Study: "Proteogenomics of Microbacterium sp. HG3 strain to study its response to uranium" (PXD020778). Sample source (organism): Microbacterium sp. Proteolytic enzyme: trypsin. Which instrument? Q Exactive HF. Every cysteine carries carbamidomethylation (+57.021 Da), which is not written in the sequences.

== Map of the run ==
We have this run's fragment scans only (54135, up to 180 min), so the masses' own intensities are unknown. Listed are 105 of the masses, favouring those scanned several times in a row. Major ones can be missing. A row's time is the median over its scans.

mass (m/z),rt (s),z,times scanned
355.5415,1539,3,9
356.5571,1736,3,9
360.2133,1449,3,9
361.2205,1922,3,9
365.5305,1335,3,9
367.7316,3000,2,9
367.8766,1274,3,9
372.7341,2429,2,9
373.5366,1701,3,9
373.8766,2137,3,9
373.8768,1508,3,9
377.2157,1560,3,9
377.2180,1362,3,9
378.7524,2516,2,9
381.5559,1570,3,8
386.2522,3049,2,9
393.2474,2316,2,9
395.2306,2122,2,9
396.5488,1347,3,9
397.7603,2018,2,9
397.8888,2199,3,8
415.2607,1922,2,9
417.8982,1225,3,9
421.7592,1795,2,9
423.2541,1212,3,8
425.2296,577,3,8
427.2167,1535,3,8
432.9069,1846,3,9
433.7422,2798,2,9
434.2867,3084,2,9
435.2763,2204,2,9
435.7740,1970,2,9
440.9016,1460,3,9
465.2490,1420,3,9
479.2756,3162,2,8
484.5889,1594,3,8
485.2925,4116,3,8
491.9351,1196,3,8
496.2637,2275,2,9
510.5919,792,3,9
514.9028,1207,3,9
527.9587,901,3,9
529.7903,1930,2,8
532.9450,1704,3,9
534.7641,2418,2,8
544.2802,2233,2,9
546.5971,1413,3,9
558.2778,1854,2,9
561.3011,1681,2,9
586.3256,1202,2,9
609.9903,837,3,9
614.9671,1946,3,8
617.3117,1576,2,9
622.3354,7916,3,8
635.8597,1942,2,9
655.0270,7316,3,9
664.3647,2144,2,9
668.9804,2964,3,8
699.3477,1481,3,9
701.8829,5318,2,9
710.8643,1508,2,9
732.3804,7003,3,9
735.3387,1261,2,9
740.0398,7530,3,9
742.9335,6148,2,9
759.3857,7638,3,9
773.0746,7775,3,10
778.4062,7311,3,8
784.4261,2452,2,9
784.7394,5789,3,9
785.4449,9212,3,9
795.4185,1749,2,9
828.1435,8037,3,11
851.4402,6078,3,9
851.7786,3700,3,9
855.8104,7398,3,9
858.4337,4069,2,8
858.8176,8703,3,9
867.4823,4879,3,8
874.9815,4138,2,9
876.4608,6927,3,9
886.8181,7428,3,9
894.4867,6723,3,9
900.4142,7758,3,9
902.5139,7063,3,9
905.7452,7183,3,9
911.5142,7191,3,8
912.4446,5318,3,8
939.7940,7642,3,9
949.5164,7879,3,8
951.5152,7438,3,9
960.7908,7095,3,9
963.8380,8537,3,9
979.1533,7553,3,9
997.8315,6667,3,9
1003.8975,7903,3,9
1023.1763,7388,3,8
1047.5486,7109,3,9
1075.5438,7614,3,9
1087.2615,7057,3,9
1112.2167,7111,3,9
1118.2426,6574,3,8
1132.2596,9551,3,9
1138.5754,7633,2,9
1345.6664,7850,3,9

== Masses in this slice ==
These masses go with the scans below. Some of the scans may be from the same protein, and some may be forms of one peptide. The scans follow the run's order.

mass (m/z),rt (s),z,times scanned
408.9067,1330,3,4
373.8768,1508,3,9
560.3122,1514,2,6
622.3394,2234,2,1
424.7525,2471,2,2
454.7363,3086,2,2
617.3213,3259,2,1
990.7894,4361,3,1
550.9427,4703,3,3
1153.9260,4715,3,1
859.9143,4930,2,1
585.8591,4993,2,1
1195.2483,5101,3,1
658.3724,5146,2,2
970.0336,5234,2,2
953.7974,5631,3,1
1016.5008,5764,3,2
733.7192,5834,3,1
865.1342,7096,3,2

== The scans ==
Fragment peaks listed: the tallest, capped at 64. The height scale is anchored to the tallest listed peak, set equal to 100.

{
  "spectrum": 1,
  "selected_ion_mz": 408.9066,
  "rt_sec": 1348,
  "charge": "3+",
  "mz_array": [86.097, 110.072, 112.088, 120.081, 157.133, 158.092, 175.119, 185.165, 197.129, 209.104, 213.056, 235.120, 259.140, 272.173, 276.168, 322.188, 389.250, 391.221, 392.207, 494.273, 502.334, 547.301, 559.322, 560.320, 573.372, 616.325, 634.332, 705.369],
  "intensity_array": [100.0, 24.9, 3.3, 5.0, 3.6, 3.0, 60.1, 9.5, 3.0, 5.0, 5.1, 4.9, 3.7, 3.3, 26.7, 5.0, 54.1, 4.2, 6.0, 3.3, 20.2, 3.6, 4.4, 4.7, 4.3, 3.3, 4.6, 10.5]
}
Peptide call: IAHATASALLTR [confident]
Explained peaks:
ion	m/z
y1	175.119
y2	276.168
y3	389.250
y4	502.334
y5	573.372
b3	322.188
b5	494.273
y1-NH3	158.092
y2-NH3	259.140
b6-H2O	547.301
b7-H2O	634.332
b8-H2O	705.369
a2	157.133
int. AH	209.104
L/I immonium	86.097
H immonium	110.072
R-NH3 immonium	112.088

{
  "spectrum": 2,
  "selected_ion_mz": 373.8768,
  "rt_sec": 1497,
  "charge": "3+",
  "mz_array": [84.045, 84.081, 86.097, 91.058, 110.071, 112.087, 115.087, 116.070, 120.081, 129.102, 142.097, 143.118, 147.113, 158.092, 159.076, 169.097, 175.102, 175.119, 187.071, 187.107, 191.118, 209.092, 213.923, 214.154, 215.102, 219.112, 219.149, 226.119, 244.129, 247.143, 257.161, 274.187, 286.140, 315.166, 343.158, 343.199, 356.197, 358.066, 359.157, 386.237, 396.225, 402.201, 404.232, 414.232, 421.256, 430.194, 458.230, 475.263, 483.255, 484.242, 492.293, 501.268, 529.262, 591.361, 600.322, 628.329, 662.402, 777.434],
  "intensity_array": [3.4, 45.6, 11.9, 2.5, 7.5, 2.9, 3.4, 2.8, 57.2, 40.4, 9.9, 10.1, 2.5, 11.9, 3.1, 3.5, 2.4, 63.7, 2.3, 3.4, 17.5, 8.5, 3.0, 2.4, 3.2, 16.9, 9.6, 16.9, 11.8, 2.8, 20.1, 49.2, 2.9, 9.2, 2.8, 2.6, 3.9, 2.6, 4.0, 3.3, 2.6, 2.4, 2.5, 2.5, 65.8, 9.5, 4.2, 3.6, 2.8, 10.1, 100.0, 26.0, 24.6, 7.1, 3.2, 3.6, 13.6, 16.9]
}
Peptide call: VDKDAVAFVR [confident]
Explained peaks:
ion	m/z
y1	175.119
y2	274.187
y3	421.256
y4	492.293
y5	591.361
y6	662.402
y7	777.434
b2	215.102
b3	343.199
b4	458.230
b5	529.262
b6	628.329
y1-NH3	158.092
y2-NH3	257.161
y3-NH3	404.232
y4-NH3	475.263
a2	187.107
a5	501.268
int. DA-CO	159.076
int. DA	187.071
int. AF-CO	191.118
int. AF	219.112
int. FV-CO	219.149
int. DK	244.129
int. FV	247.143
int. DAV	286.140
int. KDA	315.166
int. DKD	359.157
int. KDAV	414.232
int. DKDA	430.194
K-NH3 immonium	84.081
R-NH3 immonium	112.087
F immonium	120.081

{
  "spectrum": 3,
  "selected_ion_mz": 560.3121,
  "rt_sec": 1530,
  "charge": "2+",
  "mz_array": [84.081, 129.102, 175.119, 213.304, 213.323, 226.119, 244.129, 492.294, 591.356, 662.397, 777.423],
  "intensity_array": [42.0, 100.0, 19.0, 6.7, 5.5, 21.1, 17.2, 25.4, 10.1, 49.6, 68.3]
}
The same neutral mass as scan 2, at another charge. Recurring here: scan 2's y1, y4, y5, y6 and y7.
Peptide call: VDKDAVAFVR [confident]
Explained peaks:
ion	m/z
y1	175.119
y4	492.294
y5	591.356
y6	662.397
y7	777.423
int. DK	244.129
K-NH3 immonium	84.081

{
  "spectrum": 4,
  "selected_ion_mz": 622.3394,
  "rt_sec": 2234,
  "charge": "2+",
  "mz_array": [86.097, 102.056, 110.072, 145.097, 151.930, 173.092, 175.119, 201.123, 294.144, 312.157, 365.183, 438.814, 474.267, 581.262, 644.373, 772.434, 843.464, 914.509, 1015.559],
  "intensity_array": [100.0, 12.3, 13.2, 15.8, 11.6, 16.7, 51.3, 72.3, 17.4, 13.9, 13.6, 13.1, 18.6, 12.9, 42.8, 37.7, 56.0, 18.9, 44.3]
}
Peptide call: EVTAAQAVALDR [probable]
Explained peaks:
ion	m/z
y1	175.119
y4	474.267
y6	644.373
y7	772.434
y8	843.464
y9	914.509
y10	1015.559
b3-H2O	312.157
a1	102.056
a2	201.123
int. TA-CO	145.097
int. TA	173.092
L/I immonium	86.097

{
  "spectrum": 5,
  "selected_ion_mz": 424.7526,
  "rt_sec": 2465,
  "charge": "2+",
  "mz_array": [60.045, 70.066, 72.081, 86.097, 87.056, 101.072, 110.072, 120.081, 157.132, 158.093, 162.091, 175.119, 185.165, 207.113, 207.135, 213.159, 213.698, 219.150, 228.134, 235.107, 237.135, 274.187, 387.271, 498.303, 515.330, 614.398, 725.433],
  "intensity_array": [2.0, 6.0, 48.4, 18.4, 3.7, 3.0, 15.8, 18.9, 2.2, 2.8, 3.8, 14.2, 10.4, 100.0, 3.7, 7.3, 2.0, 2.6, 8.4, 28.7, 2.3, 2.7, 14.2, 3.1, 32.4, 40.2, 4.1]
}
Peptide call: SFVQIVR [confident]
Explained peaks:
ion	m/z
y1	175.119
y2	274.187
y3	387.271
y4	515.330
y5	614.398
b2	235.107
y1-NH3	158.093
y4-NH3	498.303
a1	60.045
a2	207.113
int. IV-CO	185.165
int. IV	213.159
int. VQ	228.134
V immonium	72.081
L/I immonium	86.097
Q immonium	101.072
F immonium	120.081

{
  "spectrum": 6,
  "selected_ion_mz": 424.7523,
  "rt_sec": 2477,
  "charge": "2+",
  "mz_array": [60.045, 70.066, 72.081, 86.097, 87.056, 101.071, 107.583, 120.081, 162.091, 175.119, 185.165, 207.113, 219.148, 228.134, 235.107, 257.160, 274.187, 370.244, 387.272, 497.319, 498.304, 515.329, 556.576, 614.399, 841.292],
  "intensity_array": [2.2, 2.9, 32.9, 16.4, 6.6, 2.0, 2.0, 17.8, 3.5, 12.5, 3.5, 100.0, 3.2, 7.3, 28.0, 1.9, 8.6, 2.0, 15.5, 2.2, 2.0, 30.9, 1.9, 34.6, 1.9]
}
The same precursor as scan 5 and at about the same time. Recurring here: that scan's b2, y1, y2, y3, y4 and y5.
Peptide call: SFVQIVR [confident]
Explained peaks:
ion	m/z
y1	175.119
y2	274.187
y3	387.272
y4	515.329
y5	614.399
b2	235.107
y2-NH3	257.160
y3-NH3	370.244
y4-H2O	497.319
y4-NH3	498.304
a1	60.045
a2	207.113
int. VQ	228.134
V immonium	72.081
L/I immonium	86.097
Q immonium	101.071
F immonium	120.081

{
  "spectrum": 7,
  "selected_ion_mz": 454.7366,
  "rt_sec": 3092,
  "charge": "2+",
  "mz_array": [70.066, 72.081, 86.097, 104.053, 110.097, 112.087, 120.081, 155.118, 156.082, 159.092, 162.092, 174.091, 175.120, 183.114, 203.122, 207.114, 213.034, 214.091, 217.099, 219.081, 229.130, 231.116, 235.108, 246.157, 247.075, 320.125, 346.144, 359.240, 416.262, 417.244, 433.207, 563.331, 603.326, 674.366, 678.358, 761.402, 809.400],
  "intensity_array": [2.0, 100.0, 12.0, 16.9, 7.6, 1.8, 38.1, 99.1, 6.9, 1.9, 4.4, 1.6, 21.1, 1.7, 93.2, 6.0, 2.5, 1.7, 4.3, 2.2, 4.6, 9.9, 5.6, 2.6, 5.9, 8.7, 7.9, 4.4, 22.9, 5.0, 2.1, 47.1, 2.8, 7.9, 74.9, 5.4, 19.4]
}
Peptide call: VMDFGIAR [confident]
Explained peaks:
ion	m/z
y1	175.120
y2	246.157
y3	359.240
y4	416.262
y5	563.331
y6	678.358
y7	809.400
b2	231.116
b3	346.144
y2-NH3	229.130
a2	203.122
int. MD-CO	219.081
int. MD	247.075
int. DFG	320.125
int. DFGI	433.207
V immonium	72.081
L/I immonium	86.097
M immonium	104.053
R-NH3 immonium	112.087
F immonium	120.081

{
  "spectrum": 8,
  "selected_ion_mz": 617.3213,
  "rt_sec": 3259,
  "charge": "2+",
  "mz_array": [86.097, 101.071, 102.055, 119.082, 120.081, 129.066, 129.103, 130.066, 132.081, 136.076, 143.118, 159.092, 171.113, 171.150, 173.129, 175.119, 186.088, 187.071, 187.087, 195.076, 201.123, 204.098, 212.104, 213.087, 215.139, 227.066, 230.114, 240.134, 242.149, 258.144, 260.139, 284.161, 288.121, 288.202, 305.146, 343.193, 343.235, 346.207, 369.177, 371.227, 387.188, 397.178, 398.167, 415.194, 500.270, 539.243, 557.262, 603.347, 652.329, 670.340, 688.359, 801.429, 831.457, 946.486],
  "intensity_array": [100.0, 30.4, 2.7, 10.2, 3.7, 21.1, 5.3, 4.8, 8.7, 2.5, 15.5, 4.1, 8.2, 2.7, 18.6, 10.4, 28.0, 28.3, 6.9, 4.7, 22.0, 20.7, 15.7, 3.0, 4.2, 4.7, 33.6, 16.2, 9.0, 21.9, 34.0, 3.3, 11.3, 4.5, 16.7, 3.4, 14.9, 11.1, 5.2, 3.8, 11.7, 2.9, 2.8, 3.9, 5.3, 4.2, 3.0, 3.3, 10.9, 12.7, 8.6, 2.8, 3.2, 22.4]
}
Peptide call: ISGIESTLQTQG [confident]
Explained peaks:
ion	m/z
y2	204.098
y3	305.146
b2	201.123
b3	258.144
b4	371.227
b5	500.270
b7	688.359
b8	801.429
y2-H2O	186.088
y2-NH3	187.071
y3-NH3	288.121
y4-H2O	415.194
b3-H2O	240.134
b7-H2O	670.340
a2	173.129
a4	343.235
int. GI-CO	143.118
int. GI	171.113
int. QT-H2O	212.104
int. TL	215.139
int. QT	230.114
int. LQ	242.149
int. SGIE	387.188
L/I immonium	86.097
Q immonium	101.071
E immonium	102.055

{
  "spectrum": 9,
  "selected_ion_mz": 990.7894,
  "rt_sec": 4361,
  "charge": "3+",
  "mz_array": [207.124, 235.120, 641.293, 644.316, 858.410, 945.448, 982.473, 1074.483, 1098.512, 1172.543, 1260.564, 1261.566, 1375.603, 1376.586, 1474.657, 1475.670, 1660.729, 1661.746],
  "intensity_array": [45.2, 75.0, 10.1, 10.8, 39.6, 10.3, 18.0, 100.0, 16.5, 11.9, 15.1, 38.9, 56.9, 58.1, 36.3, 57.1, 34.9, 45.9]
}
Peptide call: no peptide assigned
A peptide near this m/z would explain some peaks: RFNPEVDSEPHWVDYDVELYSTDR/3 at m/z 990.12, with y5 641.293, b5 644.316, b7 858.410, b8 945.448, b9 1074.483, y11 1375.603

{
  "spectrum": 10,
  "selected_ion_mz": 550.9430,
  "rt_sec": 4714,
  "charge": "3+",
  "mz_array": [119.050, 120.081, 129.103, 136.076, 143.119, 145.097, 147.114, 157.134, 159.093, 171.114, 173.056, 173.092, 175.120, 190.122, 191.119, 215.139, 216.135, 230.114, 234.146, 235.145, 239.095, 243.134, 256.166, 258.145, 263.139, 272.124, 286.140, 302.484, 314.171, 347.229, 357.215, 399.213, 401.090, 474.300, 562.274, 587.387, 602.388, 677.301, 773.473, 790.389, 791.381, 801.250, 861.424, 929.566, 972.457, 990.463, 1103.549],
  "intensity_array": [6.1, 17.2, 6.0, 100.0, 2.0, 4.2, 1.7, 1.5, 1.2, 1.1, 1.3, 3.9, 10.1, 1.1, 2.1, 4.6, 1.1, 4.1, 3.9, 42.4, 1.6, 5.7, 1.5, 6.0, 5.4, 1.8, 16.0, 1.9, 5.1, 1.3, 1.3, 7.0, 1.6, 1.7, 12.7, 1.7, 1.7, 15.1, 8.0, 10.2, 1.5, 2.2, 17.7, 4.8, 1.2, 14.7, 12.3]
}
Peptide call: YVDGILEALDYSHR [confident]
Explained peaks:
ion	m/z
y1	175.120
y3	399.213
y4	562.274
y5	677.301
y8	990.463
y9	1103.549
b2	263.139
b7	790.389
y8-H2O	972.457
a2	235.145
int. GI-CO	143.119
int. GI	171.114
int. DG	173.056
int. LE-CO	215.139
int. LE	243.134
int. VDG	272.124
int. DGI	286.140
int. LEA	314.171
Y immonium	136.076

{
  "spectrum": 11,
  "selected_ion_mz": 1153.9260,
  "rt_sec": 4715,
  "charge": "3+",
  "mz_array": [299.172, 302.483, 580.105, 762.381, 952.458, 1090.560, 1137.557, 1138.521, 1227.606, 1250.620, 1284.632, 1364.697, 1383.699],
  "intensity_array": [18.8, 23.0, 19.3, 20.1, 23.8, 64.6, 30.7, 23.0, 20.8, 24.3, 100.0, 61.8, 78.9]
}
Peptide call: VAGALAAEHMADLIGGEGQVAIVGHSQINSTGVER as its M+2 isotope [possible]
Explained peaks:
ion	m/z
y7	762.381
y10	1090.560
y11	1227.606
y12	1284.632
y13	1383.699
b4	299.172
b12	1137.557
b13	1250.620

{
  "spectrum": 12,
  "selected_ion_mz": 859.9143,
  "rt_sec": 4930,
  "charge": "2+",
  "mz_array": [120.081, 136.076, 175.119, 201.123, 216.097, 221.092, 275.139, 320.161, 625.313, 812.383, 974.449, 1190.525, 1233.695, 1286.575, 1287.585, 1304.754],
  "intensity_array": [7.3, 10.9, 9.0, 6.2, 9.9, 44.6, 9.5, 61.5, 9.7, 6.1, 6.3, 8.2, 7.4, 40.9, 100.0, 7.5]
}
Peptide call: YGVLPSQYADFATMR [probable]
Explained peaks:
ion	m/z
y1	175.119
y5	625.313
y8	974.449
y11	1286.575
b2	221.092
b3	320.161
int. SQ	216.097
F immonium	120.081
Y immonium	136.076

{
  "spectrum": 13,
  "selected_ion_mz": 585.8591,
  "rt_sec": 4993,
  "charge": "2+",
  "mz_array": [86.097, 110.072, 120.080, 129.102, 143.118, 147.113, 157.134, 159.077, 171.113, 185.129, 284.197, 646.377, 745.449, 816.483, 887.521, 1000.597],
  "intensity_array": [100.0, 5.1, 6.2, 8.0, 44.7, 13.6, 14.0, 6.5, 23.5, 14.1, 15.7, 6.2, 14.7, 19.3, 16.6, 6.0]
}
Peptide call: GILAAVDGTLLK [confident]
Explained peaks:
ion	m/z
y1	147.113
y6	646.377
y7	745.449
y8	816.483
y9	887.521
y10	1000.597
b2	171.113
b3	284.197
y1-H2O	129.102
a2	143.118
int. LA-CO	157.134
int. GT	159.077
int. LA	185.129
L/I immonium	86.097

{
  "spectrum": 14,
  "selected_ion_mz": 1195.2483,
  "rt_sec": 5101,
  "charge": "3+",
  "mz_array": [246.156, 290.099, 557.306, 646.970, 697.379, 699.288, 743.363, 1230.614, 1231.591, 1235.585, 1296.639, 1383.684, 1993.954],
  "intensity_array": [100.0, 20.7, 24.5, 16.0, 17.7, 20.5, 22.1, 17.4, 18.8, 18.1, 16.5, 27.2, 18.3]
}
Peptide call: AVSDSSSTVAETTQIIGTAAYFSPEQAKGEPVDAR [possible]
Explained peaks:
ion	m/z
y2	246.156
y5	557.306
y7	743.363
y12	1296.639
y13	1383.684
y19	1993.954
int. SDS	290.099

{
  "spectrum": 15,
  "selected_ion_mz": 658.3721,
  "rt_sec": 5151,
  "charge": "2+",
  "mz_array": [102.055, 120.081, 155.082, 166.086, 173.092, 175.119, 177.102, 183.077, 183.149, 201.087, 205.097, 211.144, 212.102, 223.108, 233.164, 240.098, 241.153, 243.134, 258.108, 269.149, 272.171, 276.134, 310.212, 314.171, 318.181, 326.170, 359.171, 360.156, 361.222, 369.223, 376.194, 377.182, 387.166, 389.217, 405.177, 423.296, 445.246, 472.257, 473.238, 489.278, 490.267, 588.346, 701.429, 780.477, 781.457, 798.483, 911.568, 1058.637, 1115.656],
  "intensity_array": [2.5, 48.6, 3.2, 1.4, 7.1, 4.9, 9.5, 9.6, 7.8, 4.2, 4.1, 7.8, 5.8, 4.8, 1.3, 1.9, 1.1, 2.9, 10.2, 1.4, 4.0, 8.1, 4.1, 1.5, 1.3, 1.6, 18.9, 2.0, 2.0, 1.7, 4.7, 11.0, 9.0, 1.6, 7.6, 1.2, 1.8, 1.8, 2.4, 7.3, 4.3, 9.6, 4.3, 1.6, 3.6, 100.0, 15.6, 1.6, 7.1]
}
Peptide call: EAGFLPIVLSNR [confident]
Explained peaks:
ion	m/z
y1	175.119
y3	376.194
y4	489.278
y5	588.346
y6	701.429
y7	798.483
y8	911.568
y9	1058.637
y10	1115.656
b2	201.087
b3	258.108
b4	405.177
y3-NH3	359.171
y7-H2O	780.477
y7-NH3	781.457
b2-H2O	183.077
b3-H2O	240.098
b4-H2O	387.166
a1	102.055
a2	173.092
a4	377.182
int. GF-CO	177.102
int. LP-CO	183.149
int. GF	205.097
int. LP	211.144
int. AGF	276.134
int. PIV	310.212
int. GFL	318.181
int. AGFL	389.217
int. LPIV	423.296
F immonium	120.081

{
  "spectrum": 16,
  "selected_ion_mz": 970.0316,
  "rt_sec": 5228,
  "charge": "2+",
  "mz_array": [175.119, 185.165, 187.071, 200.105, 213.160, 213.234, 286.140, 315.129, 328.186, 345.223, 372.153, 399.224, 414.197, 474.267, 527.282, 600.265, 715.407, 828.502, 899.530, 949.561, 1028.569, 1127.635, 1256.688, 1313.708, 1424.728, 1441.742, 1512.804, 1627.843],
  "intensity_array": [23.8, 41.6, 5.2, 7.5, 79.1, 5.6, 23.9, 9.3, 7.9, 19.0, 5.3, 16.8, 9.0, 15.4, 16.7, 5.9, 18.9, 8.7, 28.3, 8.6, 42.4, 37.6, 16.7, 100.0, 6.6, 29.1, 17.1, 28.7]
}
Peptide call: VLVDAQGEVEALQLEGIR [confident]
Explained peaks:
ion	m/z
y1	175.119
y3	345.223
y4	474.267
y6	715.407
y7	828.502
y8	899.530
y9	1028.569
y10	1127.635
y11	1256.688
y12	1313.708
y13	1441.742
y14	1512.804
y15	1627.843
b2	213.160
y13-NH3	1424.728
a2	185.165
int. DA	187.071
int. AQ	200.105
int. VDA	286.140
int. DAQ	315.129
int. LVD	328.186
int. DAQG	372.153
int. LVDA	399.224
int. VDAQ	414.197

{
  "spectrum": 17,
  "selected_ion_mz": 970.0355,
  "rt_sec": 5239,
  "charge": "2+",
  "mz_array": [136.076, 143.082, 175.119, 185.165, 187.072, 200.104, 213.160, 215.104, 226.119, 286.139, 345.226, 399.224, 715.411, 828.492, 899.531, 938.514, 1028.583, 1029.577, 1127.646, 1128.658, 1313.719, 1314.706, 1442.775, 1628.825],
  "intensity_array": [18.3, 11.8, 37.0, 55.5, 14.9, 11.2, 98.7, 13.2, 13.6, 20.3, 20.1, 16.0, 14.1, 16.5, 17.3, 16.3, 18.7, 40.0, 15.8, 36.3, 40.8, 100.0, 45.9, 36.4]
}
The same precursor as scan 16 and at about the same time. Recurring here: scan 16's y1, y3, y6, y7, y8, y9, y10 and y12.
Peptide call: VLVDAQGEVEALQLEGIR [probable]
Explained peaks:
ion	m/z
y1	175.119
y3	345.226
y6	715.411
y7	828.492
y8	899.531
y9	1028.583
y10	1127.646
y12	1313.719
b2	213.160
a2	185.165
int. DA	187.072
int. AQ	200.104
int. VD	215.104
int. VDA	286.139
int. LVDA	399.224

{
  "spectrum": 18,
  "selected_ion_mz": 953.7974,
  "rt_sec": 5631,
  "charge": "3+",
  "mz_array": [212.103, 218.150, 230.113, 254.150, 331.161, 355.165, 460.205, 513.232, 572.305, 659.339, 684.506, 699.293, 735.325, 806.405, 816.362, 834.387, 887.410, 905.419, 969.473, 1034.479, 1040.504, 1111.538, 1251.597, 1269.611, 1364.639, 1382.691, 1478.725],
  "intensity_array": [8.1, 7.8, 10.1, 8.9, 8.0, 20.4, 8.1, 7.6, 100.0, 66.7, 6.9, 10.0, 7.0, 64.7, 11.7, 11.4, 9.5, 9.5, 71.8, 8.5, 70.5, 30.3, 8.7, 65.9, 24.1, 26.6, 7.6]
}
Peptide call: AVSDSSSTVAETTQIIGTAAYFSPEQAK [confident]
Explained peaks:
ion	m/z
y2	218.150
y5	572.305
y6	659.339
y7	806.405
y8	969.473
y9	1040.504
y10	1111.538
y12	1269.611
y13	1382.691
b5	460.205
b8	735.325
b9	834.387
b10	905.419
b11	1034.479
b14	1364.639
y12-H2O	1251.597
y14-NH3	1478.725
b4-H2O	355.165
b9-H2O	816.362
b10-H2O	887.410
int. TQ-H2O	212.103
int. TQ	230.113
int. TTQ	331.161

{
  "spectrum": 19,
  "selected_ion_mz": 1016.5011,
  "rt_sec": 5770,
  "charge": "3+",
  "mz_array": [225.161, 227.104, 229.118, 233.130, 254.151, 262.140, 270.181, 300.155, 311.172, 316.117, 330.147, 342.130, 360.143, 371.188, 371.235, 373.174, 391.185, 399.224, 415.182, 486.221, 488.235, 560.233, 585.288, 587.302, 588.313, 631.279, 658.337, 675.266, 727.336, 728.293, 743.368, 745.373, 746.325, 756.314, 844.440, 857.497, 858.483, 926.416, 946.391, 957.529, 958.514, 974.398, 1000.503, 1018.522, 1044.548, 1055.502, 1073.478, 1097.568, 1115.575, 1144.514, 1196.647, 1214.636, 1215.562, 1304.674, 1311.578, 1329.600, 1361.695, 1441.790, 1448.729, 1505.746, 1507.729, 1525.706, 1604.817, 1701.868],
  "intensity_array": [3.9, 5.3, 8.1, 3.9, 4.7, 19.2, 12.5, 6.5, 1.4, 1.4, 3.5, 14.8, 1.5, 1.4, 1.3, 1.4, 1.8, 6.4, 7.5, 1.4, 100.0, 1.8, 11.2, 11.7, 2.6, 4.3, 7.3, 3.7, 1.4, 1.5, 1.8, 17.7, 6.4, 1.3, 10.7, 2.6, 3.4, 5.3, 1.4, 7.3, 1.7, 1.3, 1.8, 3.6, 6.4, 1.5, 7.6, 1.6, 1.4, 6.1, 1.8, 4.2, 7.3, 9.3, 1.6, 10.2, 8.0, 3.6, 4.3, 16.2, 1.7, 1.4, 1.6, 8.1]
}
Peptide call: not identified

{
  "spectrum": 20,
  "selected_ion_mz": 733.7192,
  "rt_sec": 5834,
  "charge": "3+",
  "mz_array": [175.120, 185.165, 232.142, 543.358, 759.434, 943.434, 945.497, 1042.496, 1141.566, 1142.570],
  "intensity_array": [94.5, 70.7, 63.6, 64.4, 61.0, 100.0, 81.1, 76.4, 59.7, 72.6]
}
Peptide call: AGEVQ[+0.9840]RDWVVIDATDVVLGR [likely]
Explained peaks:
ion	m/z
y1	175.120
y2	232.142
y5	543.358
y7	759.434
y9	945.497
b8	943.434
b9	1042.496
b10	1141.566
b10 isotope	1142.570

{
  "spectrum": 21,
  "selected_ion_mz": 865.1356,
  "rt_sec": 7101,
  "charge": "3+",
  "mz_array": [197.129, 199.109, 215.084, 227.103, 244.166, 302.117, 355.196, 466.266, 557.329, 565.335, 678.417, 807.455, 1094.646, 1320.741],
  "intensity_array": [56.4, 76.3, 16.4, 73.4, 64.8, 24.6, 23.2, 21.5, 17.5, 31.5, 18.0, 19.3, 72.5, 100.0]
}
Peptide call: PTAPVVLESMTFPEPVIEVAIEPK [probable]
Explained peaks:
ion	m/z
y2	244.166
y5	557.329
y10	1094.646
y12	1320.741
b2	199.109
b5	466.266
b6	565.335
b7	678.417
b8	807.455
y3-H2O	355.196
int. PV	197.129
int. PE	227.103

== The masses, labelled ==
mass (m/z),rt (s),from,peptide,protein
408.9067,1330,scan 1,IAHATASALLTR,-
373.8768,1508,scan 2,VDKDAVAFVR,-
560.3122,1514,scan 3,VDKDAVAFVR,-
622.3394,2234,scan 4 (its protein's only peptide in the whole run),EVTAAQAVALDR,histidine kinase (A0A147F7M7) (rests on one peptide)
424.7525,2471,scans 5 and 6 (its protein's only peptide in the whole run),SFVQIVR,Integral membrane protein (A0AAD3X4S8) (rests on one peptide)
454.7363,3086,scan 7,VMDFGIAR,non-specific serine/threonine protein kinase (A0A4Y4B0H0)
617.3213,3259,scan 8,ISGIESTLQTQG,-
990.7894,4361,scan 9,unknown,-
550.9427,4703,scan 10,YVDGILEALDYSHR,non-specific serine/threonine protein kinase (A0A4Y4B0H0)
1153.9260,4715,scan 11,VAGALAAEHMADLIGGEGQVAIVGHSQINSTGVER as its M+2 isotope (uncertain),-
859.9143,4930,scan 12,YGVLPSQYADFATMR,5'-3' exonuclease (A0AAD3X5B6)
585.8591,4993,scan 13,GILAAVDGTLLK,-
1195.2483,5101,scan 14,AVSDSSSTVAETTQIIGTAAYFSPEQAKGEPVDAR (uncertain),"non-specific serine/threonine protein kinase (A0A4Y4B0H0), if the peptide is right"
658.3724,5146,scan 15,EAGFLPIVLSNR,-
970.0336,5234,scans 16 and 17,VLVDAQGEVEALQLEGIR,-
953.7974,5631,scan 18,AVSDSSSTVAETTQIIGTAAYFSPEQAK,non-specific serine/threonine protein kinase (A0A4Y4B0H0)
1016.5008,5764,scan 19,unknown,-
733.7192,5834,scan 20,AGEVQ[+0.9840]RDWVVIDATDVVLGR (uncertain),"rplM, if the peptide is right"
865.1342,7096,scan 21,PTAPVVLESMTFPEPVIEVAIEPK,-

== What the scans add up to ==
- Scans 7, 10 and 18: 3 peptides of non-specific serine/threonine protein kinase (MLI01_01260, A0A4Y4B0H0, Microbacterium maritypicum). These scans cover residues 121-134 and 157-192 of its 562 residues. Scan 14 may belong here too.